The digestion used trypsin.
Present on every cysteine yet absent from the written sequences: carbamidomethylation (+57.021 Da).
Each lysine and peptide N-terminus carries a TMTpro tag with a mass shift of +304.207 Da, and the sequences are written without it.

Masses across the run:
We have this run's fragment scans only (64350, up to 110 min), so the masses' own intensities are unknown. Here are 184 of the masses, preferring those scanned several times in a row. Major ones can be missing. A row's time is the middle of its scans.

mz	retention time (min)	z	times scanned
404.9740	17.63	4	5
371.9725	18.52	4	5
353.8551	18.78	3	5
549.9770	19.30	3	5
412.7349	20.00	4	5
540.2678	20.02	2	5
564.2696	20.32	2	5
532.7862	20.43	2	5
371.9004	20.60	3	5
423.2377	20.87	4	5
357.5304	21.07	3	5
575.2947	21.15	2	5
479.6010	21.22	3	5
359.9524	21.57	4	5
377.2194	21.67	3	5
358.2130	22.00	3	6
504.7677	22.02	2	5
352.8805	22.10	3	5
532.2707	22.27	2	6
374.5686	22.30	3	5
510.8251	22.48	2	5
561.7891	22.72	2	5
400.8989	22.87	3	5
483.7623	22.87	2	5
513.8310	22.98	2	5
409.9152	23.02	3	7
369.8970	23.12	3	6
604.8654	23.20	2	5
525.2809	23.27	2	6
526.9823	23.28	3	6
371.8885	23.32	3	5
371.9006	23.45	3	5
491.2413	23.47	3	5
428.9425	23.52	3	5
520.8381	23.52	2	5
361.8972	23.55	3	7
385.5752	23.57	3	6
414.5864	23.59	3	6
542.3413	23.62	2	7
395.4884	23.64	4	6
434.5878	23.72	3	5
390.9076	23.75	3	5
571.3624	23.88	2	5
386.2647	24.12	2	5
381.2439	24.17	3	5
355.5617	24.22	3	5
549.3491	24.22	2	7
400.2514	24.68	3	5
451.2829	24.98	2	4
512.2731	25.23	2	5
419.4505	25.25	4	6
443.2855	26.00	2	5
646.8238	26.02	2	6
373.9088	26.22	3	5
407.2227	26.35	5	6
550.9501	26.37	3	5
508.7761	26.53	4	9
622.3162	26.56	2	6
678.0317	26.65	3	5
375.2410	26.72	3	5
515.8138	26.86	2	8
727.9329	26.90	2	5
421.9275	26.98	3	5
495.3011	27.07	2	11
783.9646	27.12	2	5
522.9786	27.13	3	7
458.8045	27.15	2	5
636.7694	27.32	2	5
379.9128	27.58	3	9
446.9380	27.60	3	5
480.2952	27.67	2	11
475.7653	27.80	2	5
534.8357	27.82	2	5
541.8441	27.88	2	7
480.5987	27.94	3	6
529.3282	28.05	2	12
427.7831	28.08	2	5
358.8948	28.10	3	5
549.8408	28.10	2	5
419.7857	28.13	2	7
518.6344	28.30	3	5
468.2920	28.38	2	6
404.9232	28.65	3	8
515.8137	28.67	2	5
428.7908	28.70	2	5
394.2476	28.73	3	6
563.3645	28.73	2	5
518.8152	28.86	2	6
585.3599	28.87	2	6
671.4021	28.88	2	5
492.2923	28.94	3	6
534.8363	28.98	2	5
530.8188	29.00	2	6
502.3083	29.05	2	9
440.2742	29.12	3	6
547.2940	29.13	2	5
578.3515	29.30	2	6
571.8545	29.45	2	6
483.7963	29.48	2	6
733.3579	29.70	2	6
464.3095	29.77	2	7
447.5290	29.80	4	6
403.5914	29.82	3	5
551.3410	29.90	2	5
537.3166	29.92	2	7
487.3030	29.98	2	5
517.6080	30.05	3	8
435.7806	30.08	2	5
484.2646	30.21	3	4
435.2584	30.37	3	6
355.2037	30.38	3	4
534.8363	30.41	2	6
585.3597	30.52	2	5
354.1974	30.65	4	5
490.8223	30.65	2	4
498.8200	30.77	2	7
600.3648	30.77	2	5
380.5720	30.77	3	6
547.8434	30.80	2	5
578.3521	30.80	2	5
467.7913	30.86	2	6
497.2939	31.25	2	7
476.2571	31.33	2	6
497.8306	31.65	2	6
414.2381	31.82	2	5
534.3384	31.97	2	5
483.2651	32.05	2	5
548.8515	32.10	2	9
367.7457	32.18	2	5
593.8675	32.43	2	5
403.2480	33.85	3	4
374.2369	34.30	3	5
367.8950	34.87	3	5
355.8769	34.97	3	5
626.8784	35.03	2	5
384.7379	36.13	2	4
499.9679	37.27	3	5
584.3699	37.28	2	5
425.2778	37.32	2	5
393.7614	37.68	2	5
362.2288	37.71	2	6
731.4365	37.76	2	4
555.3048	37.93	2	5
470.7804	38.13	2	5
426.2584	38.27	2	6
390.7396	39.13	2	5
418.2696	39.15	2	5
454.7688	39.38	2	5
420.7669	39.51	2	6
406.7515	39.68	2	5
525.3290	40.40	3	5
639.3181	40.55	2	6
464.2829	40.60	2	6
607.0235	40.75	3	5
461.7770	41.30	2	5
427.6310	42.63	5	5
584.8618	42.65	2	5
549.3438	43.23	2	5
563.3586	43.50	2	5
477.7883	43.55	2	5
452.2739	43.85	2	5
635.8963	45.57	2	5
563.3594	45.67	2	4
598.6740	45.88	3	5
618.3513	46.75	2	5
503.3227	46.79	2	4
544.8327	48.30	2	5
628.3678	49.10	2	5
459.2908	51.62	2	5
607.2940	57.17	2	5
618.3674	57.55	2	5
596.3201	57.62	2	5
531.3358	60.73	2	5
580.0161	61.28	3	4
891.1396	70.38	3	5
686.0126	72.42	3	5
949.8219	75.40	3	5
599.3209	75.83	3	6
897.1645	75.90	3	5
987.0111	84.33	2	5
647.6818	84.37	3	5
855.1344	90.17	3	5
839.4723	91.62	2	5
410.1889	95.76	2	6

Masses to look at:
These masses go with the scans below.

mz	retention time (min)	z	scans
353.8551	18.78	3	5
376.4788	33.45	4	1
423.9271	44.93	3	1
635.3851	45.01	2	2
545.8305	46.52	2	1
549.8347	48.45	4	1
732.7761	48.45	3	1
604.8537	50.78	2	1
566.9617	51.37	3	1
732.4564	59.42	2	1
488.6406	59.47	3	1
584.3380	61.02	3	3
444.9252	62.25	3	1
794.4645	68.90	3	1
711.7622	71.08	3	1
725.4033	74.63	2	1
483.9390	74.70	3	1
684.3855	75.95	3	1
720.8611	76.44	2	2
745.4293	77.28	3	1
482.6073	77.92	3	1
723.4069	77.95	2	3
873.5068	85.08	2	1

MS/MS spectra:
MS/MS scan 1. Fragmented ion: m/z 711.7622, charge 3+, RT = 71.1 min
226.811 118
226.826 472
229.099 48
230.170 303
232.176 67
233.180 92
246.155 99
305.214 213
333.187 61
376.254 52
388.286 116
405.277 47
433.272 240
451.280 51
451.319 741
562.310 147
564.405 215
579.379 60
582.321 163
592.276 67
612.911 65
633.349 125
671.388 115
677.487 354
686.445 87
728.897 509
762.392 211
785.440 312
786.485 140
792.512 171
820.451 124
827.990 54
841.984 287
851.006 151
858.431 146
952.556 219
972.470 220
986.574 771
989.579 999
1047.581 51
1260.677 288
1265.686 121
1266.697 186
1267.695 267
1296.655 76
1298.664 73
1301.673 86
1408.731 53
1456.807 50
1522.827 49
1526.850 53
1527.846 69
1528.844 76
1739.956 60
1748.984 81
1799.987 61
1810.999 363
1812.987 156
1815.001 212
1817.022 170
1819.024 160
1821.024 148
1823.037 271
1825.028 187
Potential peptides:
  QEAEFKDLIK | 0.99
Interpreted peaks: [(305.214, "tag ion"), (405.277, "a1"), (433.272, "b1"), (451.319, "y1"), (562.310, "b2"), (564.405, "y2"), (612.911, "y5(2+)"), (633.349, "b3"), (671.388, "b6(2+)"), (677.487, "y3"), (686.445, "y6(2+)"), (728.897, "b7(2+)"), (762.392, "b4"), (785.440, "b8(2+)"), (786.485, "y8(2+)"), (792.512, "y4"), (841.984, "b9(2+)"), (851.006, "y9(2+)")]

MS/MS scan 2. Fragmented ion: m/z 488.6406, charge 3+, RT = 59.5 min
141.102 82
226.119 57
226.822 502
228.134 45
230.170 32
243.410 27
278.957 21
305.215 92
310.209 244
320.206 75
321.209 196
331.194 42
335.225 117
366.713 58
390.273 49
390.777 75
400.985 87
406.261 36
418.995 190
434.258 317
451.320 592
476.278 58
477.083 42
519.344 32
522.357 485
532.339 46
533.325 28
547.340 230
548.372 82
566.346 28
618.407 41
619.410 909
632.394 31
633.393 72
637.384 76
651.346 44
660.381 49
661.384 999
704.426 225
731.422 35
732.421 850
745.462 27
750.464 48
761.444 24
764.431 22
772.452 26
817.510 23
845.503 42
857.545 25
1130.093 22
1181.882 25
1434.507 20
Potential peptides:
  ELNAIPAK | 0.99
Interpreted peaks: [(228.134, "int. LN"), (305.215, "tag ion"), (310.209, "y3(2+)"), (406.261, "a1"), (434.258, "b1"), (451.320, "y1"), (519.344, "a2"), (522.357, "y2"), (547.340, "b2"), (619.410, "y3"), (633.393, "a3"), (661.384, "b3"), (704.426, "a4"), (732.421, "b4"), (817.510, "a5"), (845.503, "b5")]

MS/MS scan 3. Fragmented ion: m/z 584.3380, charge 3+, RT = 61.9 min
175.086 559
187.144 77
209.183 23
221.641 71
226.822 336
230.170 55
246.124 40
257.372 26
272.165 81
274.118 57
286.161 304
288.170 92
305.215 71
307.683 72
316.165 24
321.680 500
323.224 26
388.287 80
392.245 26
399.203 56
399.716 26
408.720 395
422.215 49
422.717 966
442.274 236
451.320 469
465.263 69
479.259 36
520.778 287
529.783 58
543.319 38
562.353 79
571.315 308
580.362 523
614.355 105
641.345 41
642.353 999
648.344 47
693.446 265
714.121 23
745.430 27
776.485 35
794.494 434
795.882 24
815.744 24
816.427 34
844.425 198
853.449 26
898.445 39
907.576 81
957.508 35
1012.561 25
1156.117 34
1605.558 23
Potential peptides:
  HEAW[+15.9949]ITLEK | 0.90
Interpreted peaks: [(221.641, "b1(2+)"), (246.124, "int. AW[+15.9949]-CO"), (274.118, "int. AW[+15.9949]"), (286.161, "b2(2+)"), (288.170, "int. W[+15.9949]I-CO"), (305.215, "tag ion"), (316.165, "int. W[+15.9949]I"), (321.680, "b3(2+)"), (422.717, "b4(2+)"), (442.274, "b1"), (451.320, "y1"), (479.259, "b5(2+)"), (520.778, "b6-H2O(2+)"), (529.783, "b6(2+)"), (543.319, "a2"), (562.353, "y2-H2O"), (571.315, "b2"), (580.362, "y2"), (614.355, "a3"), (642.353, "b3"), (693.446, "y3"), (776.485, "y4-H2O"), (794.494, "y4"), (816.427, "a4"), (844.425, "b4"), (907.576, "y5"), (957.508, "b5")]

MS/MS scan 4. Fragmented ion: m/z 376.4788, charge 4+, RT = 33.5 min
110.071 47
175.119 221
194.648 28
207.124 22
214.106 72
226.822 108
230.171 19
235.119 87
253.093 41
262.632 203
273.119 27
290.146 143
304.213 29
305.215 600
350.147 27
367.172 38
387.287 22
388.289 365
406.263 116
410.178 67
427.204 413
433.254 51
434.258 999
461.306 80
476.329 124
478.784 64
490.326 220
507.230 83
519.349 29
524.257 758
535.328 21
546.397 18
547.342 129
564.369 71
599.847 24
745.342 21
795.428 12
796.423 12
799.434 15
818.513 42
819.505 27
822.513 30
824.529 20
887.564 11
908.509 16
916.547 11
Potential peptides:
  ELKPHDR | 0.99
Interpreted peaks: [(110.071, "imm(H)"), (175.119, "y1"), (207.124, "int. PH-CO"), (214.106, "y3(2+)"), (235.119, "int. PH"), (253.093, "int. HD"), (262.632, "y4(2+)"), (273.119, "y2-NH3"), (290.146, "y2"), (305.215, "tag ion"), (350.147, "int. PHD"), (406.263, "a1"), (410.178, "y3-NH3"), (427.204, "y3"), (434.258, "b1"), (478.784, "y5(2+)"), (490.326, "b3(2+)"), (507.230, "y4-NH3"), (519.349, "a2"), (524.257, "y4"), (535.328, "y6(2+)"), (546.397, "int. LK"), (547.342, "b2")]

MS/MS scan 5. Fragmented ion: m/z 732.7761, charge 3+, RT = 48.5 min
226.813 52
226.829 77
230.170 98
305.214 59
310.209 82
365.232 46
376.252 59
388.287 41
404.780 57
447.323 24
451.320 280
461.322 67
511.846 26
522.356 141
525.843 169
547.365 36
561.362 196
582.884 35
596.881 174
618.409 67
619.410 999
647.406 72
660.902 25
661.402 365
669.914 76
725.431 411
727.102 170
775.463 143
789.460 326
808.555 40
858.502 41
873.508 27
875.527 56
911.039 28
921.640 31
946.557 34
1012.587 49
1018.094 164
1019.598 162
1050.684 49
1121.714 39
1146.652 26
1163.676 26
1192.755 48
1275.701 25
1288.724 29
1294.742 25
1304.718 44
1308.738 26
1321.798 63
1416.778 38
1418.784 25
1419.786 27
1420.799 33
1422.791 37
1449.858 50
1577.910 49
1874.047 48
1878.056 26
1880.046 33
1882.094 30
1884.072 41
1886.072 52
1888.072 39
Potential peptides:
  AKIEAAEQQPAK | 0.99
Interpreted peaks: [(305.214, "tag ion"), (310.209, "y3(2+)"), (376.252, "b1"), (404.780, "b2(2+)"), (451.320, "y1"), (461.322, "b3(2+)"), (522.356, "y2"), (525.843, "b4(2+)"), (561.362, "b5(2+)"), (596.881, "b6(2+)"), (619.410, "y3"), (661.402, "b7(2+)"), (725.431, "b8(2+)"), (727.102, "parent-NH3(3+)"), (789.460, "b9(2+)"), (808.555, "b2"), (858.502, "y5-NH3"), (873.508, "b11(2+)"), (875.527, "y5"), (911.039, "y11(2+)"), (921.640, "b3"), (1050.684, "b4"), (1121.714, "b5"), (1146.652, "y8"), (1192.755, "b6"), (1321.798, "b7"), (1449.858, "b8"), (1577.910, "b9")]

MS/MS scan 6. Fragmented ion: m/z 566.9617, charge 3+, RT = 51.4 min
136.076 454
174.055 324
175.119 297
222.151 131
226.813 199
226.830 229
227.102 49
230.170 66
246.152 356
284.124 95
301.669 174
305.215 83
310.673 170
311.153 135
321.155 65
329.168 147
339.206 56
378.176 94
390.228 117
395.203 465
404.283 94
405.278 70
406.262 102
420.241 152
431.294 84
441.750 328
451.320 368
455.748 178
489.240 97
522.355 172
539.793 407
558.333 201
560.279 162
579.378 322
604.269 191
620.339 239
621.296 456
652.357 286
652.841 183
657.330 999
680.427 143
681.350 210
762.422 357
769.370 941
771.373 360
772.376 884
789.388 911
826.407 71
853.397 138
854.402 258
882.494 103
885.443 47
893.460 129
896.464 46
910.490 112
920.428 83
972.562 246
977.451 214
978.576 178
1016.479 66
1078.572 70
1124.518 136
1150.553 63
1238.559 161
Potential peptides:
  RNFGMPAPEGYR | 0.99
Interpreted peaks: [(136.076, "imm(Y)"), (175.119, "y1"), (227.102, "int. PE"), (284.124, "int. PEG"), (305.215, "tag ion"), (311.153, "y5(2+)"), (321.155, "y2-NH3"), (378.176, "y3-NH3"), (390.228, "b4(2+)"), (395.203, "y3"), (455.748, "b5(2+)"), (539.793, "b7(2+)"), (558.333, "b2-NH3"), (604.269, "y5-NH3"), (621.296, "y5"), (652.841, "b9(2+)"), (681.350, "b10(2+)"), (762.422, "b4-NH3"), (771.373, "y7-H2O"), (789.388, "y7"), (882.494, "a5"), (893.460, "b5-NH3"), (910.490, "b5"), (920.428, "y8"), (977.451, "y9"), (1078.572, "b7"), (1124.518, "y10"), (1238.559, "y11")]

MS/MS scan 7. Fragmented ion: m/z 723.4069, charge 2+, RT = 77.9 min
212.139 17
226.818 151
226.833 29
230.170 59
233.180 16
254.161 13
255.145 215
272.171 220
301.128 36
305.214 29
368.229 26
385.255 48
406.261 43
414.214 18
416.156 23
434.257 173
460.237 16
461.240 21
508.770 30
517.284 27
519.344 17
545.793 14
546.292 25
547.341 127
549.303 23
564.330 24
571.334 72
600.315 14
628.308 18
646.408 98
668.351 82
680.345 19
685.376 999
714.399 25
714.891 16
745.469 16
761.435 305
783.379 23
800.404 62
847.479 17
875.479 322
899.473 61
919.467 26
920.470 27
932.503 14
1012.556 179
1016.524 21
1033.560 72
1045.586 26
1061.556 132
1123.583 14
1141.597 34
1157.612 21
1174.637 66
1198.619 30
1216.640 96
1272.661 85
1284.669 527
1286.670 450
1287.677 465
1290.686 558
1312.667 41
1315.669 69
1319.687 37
Potential peptides:
  EIVDNWLPR | 0.99
Interpreted peaks: [(254.161, "y2-H2O"), (255.145, "y2-NH3"), (272.171, "y2"), (301.128, "int. NW"), (305.214, "tag ion"), (368.229, "y3-NH3"), (385.255, "y3"), (406.261, "a1"), (414.214, "int. NWL"), (416.156, "int. DNW"), (434.257, "b1"), (519.344, "a2"), (547.341, "b2"), (571.334, "y4"), (646.408, "b3"), (668.351, "y5-NH3"), (685.376, "y5"), (714.399, "parent-H2O(2+)"), (714.891, "parent-NH3(2+)"), (761.435, "b4"), (783.379, "y6-NH3"), (800.404, "y6"), (847.479, "a5"), (875.479, "b5"), (899.473, "y7"), (1012.556, "y8"), (1033.560, "a6"), (1061.556, "b6"), (1157.612, "b7-NH3"), (1174.637, "b7")]

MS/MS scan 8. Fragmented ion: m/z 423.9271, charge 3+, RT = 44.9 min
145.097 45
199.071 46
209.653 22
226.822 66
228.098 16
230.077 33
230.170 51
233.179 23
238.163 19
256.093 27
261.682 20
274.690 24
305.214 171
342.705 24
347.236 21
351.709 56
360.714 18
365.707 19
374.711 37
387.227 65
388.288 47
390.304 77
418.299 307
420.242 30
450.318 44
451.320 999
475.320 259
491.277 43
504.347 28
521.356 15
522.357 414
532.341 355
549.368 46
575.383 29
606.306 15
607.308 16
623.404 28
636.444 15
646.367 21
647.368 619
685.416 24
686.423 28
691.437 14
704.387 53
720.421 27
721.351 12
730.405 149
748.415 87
Potential peptides:
  LGGDTAK | 0.99
Interpreted peaks: [(230.077, "int. GGD"), (261.682, "y2(2+)"), (305.214, "tag ion"), (360.714, "y4-H2O(2+)"), (390.304, "a1"), (418.299, "b1"), (451.320, "y1"), (475.320, "b2"), (504.347, "a3"), (522.357, "y2"), (532.341, "b3"), (623.404, "y3"), (647.368, "b4"), (720.421, "y4-H2O"), (730.405, "b5-H2O"), (748.415, "b5")]

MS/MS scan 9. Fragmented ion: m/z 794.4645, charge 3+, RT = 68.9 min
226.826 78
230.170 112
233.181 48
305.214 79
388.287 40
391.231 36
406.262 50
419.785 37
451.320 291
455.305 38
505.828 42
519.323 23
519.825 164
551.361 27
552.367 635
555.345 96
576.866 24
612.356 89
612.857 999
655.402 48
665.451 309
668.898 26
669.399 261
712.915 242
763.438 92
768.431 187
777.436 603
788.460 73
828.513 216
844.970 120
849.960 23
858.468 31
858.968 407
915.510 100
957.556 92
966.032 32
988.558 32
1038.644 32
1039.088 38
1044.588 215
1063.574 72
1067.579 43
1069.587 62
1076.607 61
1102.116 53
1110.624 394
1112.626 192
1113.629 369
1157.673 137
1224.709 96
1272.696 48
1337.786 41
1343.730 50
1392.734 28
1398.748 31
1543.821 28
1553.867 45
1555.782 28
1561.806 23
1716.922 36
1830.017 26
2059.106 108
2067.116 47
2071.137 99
Potential peptides:
  TKAEADISEYITK | 0.99
Interpreted peaks: [(305.214, "tag ion"), (406.262, "b1"), (419.785, "b2(2+)"), (451.320, "y1"), (455.305, "b3(2+)"), (519.825, "b4(2+)"), (552.367, "y2"), (555.345, "b5(2+)"), (612.857, "b6(2+)"), (665.451, "y3"), (669.399, "b7(2+)"), (712.915, "b8(2+)"), (768.431, "b9-H2O(2+)"), (777.436, "b9(2+)"), (788.460, "parent-H2O(3+)"), (828.513, "y4"), (849.960, "b10-H2O(2+)"), (858.968, "b10(2+)"), (915.510, "b11(2+)"), (957.556, "y5"), (966.032, "b12(2+)"), (988.558, "y12(2+)"), (1038.644, "b4"), (1044.588, "y6"), (1157.673, "y7"), (1224.709, "b6"), (1272.696, "y8"), (1337.786, "b7"), (1343.730, "y9"), (1543.821, "y11"), (1553.867, "b9"), (1716.922, "b10"), (1830.017, "b11")]

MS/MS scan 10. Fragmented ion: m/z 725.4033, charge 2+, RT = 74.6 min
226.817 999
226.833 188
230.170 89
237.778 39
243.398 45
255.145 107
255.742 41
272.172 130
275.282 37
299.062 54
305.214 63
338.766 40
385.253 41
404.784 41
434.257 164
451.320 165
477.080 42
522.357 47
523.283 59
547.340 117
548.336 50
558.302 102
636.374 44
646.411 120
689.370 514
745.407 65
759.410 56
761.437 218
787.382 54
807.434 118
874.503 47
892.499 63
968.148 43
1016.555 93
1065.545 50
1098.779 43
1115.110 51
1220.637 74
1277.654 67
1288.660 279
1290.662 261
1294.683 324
Relative to scan 7, this peptide measures about 3.99 Da heavier. Shared peaks include that scan's b1, b2, b3, b4, y2 and y3. Shifted by that mass: scan 7's b6 to 1065.545, y5 to 689.370, y8 to 1016.555.
Potential peptides:
  EIVDNW[+3.9949]LPR | 0.90
Interpreted peaks: [(255.145, "y2-NH3"), (272.172, "y2"), (305.214, "tag ion"), (385.253, "y3"), (434.257, "b1"), (547.340, "b2"), (558.302, "y4-NH3"), (646.411, "b3"), (689.370, "y5"), (761.437, "b4"), (787.382, "y6-NH3"), (1016.555, "y8"), (1065.545, "b6")]

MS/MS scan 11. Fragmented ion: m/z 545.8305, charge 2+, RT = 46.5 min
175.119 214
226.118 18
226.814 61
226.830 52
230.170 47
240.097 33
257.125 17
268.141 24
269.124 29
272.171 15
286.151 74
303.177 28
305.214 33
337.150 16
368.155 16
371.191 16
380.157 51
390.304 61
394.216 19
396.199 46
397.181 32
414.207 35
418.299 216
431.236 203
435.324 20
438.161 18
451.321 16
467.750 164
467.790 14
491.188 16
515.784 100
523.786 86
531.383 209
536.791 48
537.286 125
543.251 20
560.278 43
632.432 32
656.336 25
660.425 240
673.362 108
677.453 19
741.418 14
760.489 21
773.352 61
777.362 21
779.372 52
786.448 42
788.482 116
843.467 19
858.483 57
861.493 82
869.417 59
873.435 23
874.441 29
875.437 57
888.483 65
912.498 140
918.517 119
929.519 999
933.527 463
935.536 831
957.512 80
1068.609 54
Potential peptides: unassigned

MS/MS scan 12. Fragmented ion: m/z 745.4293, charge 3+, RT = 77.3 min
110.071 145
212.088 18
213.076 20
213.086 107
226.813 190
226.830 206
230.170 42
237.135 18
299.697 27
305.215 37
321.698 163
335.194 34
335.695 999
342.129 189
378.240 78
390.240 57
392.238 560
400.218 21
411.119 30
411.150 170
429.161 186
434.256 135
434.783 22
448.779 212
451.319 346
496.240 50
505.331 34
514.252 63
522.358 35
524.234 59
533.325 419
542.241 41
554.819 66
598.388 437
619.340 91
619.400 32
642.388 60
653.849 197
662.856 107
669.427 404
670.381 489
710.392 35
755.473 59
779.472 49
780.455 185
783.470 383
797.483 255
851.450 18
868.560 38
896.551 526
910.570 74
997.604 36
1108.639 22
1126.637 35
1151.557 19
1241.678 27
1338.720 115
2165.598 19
Potential peptides:
  EVHLLPDESIQAFK | 0.99
Interpreted peaks: [(110.071, "imm(H)"), (213.086, "int. PD"), (237.135, "int. VH"), (299.697, "y2(2+)"), (305.215, "tag ion"), (335.695, "b3(2+)"), (342.129, "int. PDE"), (392.238, "b4(2+)"), (400.218, "int. SIQA"), (429.161, "int. PDES"), (434.256, "b1"), (448.779, "b5(2+)"), (451.319, "y1"), (505.331, "a2"), (533.325, "b2"), (542.241, "int. PDESI"), (554.819, "b7(2+)"), (598.388, "y2"), (619.340, "b8(2+)"), (642.388, "a3"), (653.849, "b9-H2O(2+)"), (662.856, "b9(2+)"), (669.427, "y3"), (670.381, "b3"), (710.392, "b10-H2O(2+)"), (755.473, "a4"), (779.472, "y4-H2O"), (780.455, "y4-NH3"), (783.470, "b4"), (797.483, "y4"), (868.560, "a5"), (896.551, "b5"), (910.570, "y5"), (997.604, "y6"), (1108.639, "b7"), (1126.637, "y7"), (1241.678, "y8"), (1338.720, "y9")]

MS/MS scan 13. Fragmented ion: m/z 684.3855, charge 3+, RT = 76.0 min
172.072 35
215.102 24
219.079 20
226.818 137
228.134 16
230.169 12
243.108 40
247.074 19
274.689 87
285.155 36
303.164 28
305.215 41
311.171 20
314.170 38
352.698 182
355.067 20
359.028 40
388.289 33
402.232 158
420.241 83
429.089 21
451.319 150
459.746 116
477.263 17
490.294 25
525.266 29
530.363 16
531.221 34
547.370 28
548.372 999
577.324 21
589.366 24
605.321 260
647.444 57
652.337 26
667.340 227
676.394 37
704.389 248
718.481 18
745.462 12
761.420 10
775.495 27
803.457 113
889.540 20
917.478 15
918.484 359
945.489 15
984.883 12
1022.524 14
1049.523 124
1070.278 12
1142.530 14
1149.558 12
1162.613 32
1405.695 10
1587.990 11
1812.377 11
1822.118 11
Potential peptides:
  N[+0.9840]GQVVDMLNGAVPK | 0.99
Interpreted peaks: [(172.072, "int. NG"), (215.102, "int. VD"), (219.079, "int. DM-CO"), (228.134, "int. QV"), (243.108, "int. NGA"), (247.074, "int. DM"), (274.689, "y2(2+)"), (285.155, "int. GQV"), (305.215, "tag ion"), (314.170, "int. VVD"), (420.241, "b1"), (451.319, "y1"), (477.263, "b2"), (530.363, "y2-H2O"), (548.372, "y2"), (577.324, "a3"), (605.321, "b3"), (647.444, "y3"), (676.394, "a4"), (704.389, "b4"), (718.481, "y4"), (775.495, "y5"), (803.457, "b5"), (889.540, "y6"), (918.484, "b6"), (1049.523, "b7"), (1162.613, "b8")]

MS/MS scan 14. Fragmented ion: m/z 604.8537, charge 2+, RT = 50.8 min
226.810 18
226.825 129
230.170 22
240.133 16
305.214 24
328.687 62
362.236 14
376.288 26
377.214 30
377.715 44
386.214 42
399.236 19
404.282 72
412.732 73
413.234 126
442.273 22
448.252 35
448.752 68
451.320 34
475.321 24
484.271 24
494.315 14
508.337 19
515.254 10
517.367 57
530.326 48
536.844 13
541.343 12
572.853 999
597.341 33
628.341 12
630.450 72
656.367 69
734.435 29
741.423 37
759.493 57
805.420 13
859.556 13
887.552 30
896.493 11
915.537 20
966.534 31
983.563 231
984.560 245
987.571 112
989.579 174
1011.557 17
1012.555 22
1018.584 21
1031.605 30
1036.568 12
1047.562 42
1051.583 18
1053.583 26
Potential peptides:
  VLIEQM[+15.9949]R | 0.90
Interpreted peaks: [(305.214, "tag ion"), (376.288, "a1"), (386.214, "y3-CH4SO"), (404.282, "b1"), (515.254, "y4-CH4SO"), (517.367, "b2"), (572.853, "parent-CH4SO(2+)"), (628.341, "y5-CH4SO"), (630.450, "b3"), (741.423, "y6-CH4SO"), (759.493, "b4"), (805.420, "y6"), (859.556, "a5"), (887.552, "b5")]

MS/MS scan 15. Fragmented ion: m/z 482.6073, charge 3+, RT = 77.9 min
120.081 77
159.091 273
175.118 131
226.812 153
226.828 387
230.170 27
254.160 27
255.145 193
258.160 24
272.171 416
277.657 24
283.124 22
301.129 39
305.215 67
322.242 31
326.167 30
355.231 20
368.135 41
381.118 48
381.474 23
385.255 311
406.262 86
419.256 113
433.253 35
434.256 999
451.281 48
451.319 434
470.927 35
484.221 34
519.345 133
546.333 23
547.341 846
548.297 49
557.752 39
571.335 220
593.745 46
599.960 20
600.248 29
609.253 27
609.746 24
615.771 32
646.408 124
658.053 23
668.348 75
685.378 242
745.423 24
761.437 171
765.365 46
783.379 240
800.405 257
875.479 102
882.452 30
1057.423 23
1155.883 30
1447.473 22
The same neutral mass as scan 7, at another charge and at about the same time. Recurring here: scan 7's b3, b4, b5, y2, y3, y4, y5 and y6.
Potential peptides:
  EIVDNWLPR | 0.99
Interpreted peaks: [(159.091, "imm(W)"), (175.118, "y1"), (254.160, "y2-H2O"), (255.145, "y2-NH3"), (272.171, "y2"), (277.657, "y4-NH3(2+)"), (301.129, "int. NW"), (305.215, "tag ion"), (385.255, "y3"), (406.262, "a1"), (434.256, "b1"), (519.345, "a2"), (547.341, "b2"), (571.335, "y4"), (646.408, "b3"), (668.348, "y5-NH3"), (685.378, "y5"), (761.437, "b4"), (783.379, "y6-NH3"), (800.405, "y6"), (875.479, "b5"), (882.452, "y7-NH3")]

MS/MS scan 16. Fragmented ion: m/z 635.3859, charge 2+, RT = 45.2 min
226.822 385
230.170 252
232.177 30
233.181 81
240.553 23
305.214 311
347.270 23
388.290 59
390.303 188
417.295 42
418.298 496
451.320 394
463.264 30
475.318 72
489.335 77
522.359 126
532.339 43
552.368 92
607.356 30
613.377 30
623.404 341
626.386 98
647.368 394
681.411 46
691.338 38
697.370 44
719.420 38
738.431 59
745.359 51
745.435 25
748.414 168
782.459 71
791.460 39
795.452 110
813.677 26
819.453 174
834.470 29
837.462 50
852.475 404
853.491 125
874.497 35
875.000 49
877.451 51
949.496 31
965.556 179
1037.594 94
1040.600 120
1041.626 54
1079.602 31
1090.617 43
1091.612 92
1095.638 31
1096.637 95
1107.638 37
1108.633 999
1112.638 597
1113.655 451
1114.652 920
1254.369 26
The same neutral mass as scan 8, at another charge and at about the same time. The peaks in common include that scan's b1, b2, b3, b4, b5, y1, y2 and y3.
Potential peptides:
  LGGDTAK | 0.99
Interpreted peaks: [(305.214, "tag ion"), (390.303, "a1"), (418.298, "b1"), (451.320, "y1"), (475.318, "b2"), (522.359, "y2"), (532.339, "b3"), (623.404, "y3"), (626.386, "parent-H2O(2+)"), (647.368, "b4"), (738.431, "y4"), (748.414, "b5"), (791.460, "a6"), (795.452, "y5"), (819.453, "b6"), (834.470, "y6-H2O"), (852.475, "y6")]

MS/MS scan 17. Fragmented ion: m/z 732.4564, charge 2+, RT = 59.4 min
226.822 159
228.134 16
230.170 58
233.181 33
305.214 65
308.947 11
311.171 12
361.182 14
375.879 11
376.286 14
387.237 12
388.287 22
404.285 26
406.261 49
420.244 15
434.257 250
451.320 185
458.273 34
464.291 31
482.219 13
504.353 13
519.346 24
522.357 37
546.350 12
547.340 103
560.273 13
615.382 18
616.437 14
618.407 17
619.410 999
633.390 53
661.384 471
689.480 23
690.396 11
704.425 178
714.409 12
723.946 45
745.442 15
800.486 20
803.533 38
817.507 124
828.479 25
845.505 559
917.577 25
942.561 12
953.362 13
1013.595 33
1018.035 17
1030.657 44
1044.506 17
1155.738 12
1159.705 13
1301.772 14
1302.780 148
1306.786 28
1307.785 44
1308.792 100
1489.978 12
Same neutral mass as scan 2, in a different charge state and at about the same time. Shared peaks include that scan's b1, b2, b3, b5, y1, y2 and y3.
Potential peptides:
  ELNAIPAK | 0.99
Interpreted peaks: [(228.134, "int. LN"), (305.214, "tag ion"), (406.261, "a1"), (434.257, "b1"), (451.320, "y1"), (519.346, "a2"), (522.357, "y2"), (547.340, "b2"), (619.410, "y3"), (633.390, "a3"), (661.384, "b3"), (714.409, "b4-H2O"), (723.946, "parent-NH3(2+)"), (803.533, "y5"), (817.507, "a5"), (828.479, "b5-NH3"), (845.505, "b5"), (917.577, "y6"), (942.561, "b6"), (1013.595, "b7"), (1030.657, "y7")]

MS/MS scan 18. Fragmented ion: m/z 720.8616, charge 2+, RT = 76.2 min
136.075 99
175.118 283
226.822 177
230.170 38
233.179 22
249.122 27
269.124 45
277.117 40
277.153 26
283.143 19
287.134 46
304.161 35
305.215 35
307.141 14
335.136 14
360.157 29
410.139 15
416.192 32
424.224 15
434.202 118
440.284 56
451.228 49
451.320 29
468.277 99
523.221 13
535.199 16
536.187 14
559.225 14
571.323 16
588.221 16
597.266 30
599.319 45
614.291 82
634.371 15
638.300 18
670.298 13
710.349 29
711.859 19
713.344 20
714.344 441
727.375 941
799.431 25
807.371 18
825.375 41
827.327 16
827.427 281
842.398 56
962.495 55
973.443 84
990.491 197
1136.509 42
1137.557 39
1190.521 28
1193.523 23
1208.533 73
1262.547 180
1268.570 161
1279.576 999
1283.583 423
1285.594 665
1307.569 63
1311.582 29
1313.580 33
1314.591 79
Potential peptides:
  YMDLYFER | 0.99
Interpreted peaks: [(136.075, "imm(Y)"), (175.118, "y1"), (249.122, "int. FE-CO"), (277.117, "int. FE"), (277.153, "int. LY"), (287.134, "y2-NH3"), (304.161, "y2"), (305.215, "tag ion"), (360.157, "int. MDL"), (424.224, "int. LYF"), (434.202, "y3-NH3"), (440.284, "a1"), (451.228, "y3"), (468.277, "b1"), (523.221, "int. MDLY"), (571.323, "a2"), (597.266, "y4-NH3"), (599.319, "b2"), (614.291, "y4"), (710.349, "y5-NH3"), (711.859, "parent-H2O(2+)"), (714.344, "b3"), (727.375, "y5"), (799.431, "a4"), (825.375, "y6-NH3"), (827.427, "b4"), (842.398, "y6"), (962.495, "a5"), (973.443, "y7"), (990.491, "b5"), (1137.557, "b6")]

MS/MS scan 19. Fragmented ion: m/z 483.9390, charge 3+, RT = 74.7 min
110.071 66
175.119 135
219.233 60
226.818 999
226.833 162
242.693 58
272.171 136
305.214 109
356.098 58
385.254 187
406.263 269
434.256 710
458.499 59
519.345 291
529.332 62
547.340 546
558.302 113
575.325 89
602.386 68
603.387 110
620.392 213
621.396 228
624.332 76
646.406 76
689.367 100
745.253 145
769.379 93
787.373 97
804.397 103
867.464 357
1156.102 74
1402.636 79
Same neutral mass as scan 10, in a different charge state and at about the same time. Recurring here: that scan's b1, b2, b3, y2, y3 and y5.
Potential peptides:
  EIVDNW[+3.9949]LPR | 0.90
Interpreted peaks: [(175.119, "y1"), (272.171, "y2"), (305.214, "tag ion"), (385.254, "y3"), (406.263, "a1"), (434.256, "b1"), (519.345, "a2"), (529.332, "b2-H2O"), (547.340, "b2"), (558.302, "y4-NH3"), (575.325, "y4"), (646.406, "b3"), (689.367, "y5"), (787.373, "y6-NH3"), (804.397, "y6")]

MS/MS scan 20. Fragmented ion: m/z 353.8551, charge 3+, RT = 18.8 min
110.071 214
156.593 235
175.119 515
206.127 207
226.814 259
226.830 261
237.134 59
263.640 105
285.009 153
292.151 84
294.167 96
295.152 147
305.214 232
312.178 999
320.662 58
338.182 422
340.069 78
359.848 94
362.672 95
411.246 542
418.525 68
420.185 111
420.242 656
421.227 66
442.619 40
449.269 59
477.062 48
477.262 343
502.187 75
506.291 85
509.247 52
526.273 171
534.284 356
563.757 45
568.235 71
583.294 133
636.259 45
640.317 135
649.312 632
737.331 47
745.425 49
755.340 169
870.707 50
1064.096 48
Potential peptides:
  N[+0.9840]GGDVHR | 0.99
Interpreted peaks: [(110.071, "imm(H)"), (156.593, "y2(2+)"), (175.119, "y1"), (206.127, "y3(2+)"), (237.134, "int. VH"), (263.640, "y4(2+)"), (292.151, "y5(2+)"), (294.167, "y2-H2O"), (295.152, "y2-NH3"), (305.214, "tag ion"), (312.178, "y2"), (320.662, "y6(2+)"), (411.246, "y3"), (420.242, "b1"), (449.269, "a2"), (477.262, "b2"), (506.291, "a3"), (509.247, "y4-NH3"), (526.273, "y4"), (534.284, "b3"), (583.294, "y5"), (640.317, "y6"), (649.312, "b4")]

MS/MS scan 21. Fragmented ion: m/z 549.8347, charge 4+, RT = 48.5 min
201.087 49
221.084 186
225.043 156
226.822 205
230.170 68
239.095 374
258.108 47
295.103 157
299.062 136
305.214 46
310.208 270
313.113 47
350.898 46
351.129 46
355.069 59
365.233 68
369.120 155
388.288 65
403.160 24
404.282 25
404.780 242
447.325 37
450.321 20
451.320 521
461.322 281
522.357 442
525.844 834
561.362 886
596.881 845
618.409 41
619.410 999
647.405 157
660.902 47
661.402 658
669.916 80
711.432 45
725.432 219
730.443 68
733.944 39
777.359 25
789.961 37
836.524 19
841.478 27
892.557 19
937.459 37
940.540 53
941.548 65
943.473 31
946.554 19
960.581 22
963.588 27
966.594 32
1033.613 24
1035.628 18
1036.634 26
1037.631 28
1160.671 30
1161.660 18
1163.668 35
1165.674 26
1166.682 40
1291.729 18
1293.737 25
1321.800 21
The same neutral mass as scan 5, at another charge and at about the same time. The peaks in common include that scan's b6(2+), b7, b7(2+), b8(2+), y1, y2, y3 and y3(2+).
Potential peptides:
  AKIEAAEQQPAK | 0.99
Interpreted peaks: [(201.087, "int. EA"), (258.108, "int. EQ"), (305.214, "tag ion"), (310.208, "y3(2+)"), (404.780, "b2(2+)"), (451.320, "y1"), (461.322, "b3(2+)"), (522.357, "y2"), (525.844, "b4(2+)"), (561.362, "b5(2+)"), (596.881, "b6(2+)"), (619.410, "y3"), (661.402, "b7(2+)"), (725.432, "b8(2+)"), (730.443, "y4-NH3"), (1321.800, "b7")]

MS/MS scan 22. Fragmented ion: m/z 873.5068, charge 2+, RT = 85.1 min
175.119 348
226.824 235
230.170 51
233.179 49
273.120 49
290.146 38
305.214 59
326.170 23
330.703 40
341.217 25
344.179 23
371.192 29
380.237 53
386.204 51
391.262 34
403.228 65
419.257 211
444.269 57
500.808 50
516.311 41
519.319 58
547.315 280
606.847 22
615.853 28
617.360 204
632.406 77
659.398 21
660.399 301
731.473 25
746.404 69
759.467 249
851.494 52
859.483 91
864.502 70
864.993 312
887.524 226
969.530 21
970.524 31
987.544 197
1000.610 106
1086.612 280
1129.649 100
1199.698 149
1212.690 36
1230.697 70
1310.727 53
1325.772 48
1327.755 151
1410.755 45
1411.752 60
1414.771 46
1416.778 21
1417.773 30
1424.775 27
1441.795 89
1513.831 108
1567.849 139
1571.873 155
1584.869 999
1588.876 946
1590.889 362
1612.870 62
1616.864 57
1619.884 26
Potential peptides:
  NQIVQLETILDR | 0.99
Interpreted peaks: [(175.119, "y1"), (273.120, "y2-NH3"), (290.146, "y2"), (305.214, "tag ion"), (326.170, "int. LET-H2O"), (341.217, "int. QIV"), (344.179, "int. LET"), (371.192, "int. QLE"), (386.204, "y3-NH3"), (391.262, "a1"), (403.228, "y3"), (419.257, "b1"), (516.311, "y4"), (519.319, "a2"), (547.315, "b2"), (617.360, "y5"), (632.406, "a3"), (660.399, "b3"), (731.473, "a4"), (746.404, "y6"), (759.467, "b4"), (859.483, "y7"), (864.502, "parent-H2O(2+)"), (864.993, "parent-NH3(2+)"), (887.524, "b5"), (969.530, "y8-H2O"), (970.524, "y8-NH3"), (987.544, "y8"), (1000.610, "b6"), (1086.612, "y9"), (1129.649, "b7"), (1199.698, "y10"), (1212.690, "b8-H2O"), (1230.697, "b8"), (1310.727, "y11-NH3"), (1325.772, "b9-H2O"), (1327.755, "y11")]

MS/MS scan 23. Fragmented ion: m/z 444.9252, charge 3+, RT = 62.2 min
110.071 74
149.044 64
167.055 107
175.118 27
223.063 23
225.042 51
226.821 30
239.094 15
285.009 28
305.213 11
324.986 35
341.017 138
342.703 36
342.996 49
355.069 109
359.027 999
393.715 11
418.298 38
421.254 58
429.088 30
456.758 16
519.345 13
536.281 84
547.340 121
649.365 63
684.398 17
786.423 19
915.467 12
Potential peptides:
  LQ[+0.9840]HIDFVR | 0.99
Interpreted peaks: [(110.071, "imm(H)"), (175.118, "y1"), (305.213, "tag ion"), (342.703, "b3(2+)"), (393.715, "y6(2+)"), (418.298, "b1"), (421.254, "y3"), (456.758, "b5(2+)"), (519.345, "a2"), (536.281, "y4"), (547.340, "b2"), (649.365, "y5"), (684.398, "b3"), (786.423, "y6"), (915.467, "y7")]

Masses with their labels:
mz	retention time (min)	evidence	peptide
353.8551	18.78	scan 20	N[+0.9840]GGDVHR
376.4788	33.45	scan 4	ELKPHDR
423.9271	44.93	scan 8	LGGDTAK
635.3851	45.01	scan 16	LGGDTAK
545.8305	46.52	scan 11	not assigned
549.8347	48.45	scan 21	AKIEAAEQQPAK
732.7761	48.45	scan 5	AKIEAAEQQPAK
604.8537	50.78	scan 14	VLIEQM[+15.9949]R
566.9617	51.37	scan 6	RNFGMPAPEGYR
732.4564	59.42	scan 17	ELNAIPAK
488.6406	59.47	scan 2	ELNAIPAK
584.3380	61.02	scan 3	HEAW[+15.9949]ITLEK
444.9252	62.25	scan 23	LQ[+0.9840]HIDFVR
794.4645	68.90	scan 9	TKAEADISEYITK
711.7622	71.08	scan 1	QEAEFKDLIK
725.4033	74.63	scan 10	EIVDNW[+3.9949]LPR
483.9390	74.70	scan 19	EIVDNW[+3.9949]LPR
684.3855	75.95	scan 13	N[+0.9840]GQVVDMLNGAVPK
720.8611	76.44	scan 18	YMDLYFER
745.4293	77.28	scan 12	EVHLLPDESIQAFK
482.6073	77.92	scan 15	EIVDNWLPR
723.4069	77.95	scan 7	EIVDNWLPR
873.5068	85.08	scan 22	NQIVQLETILDR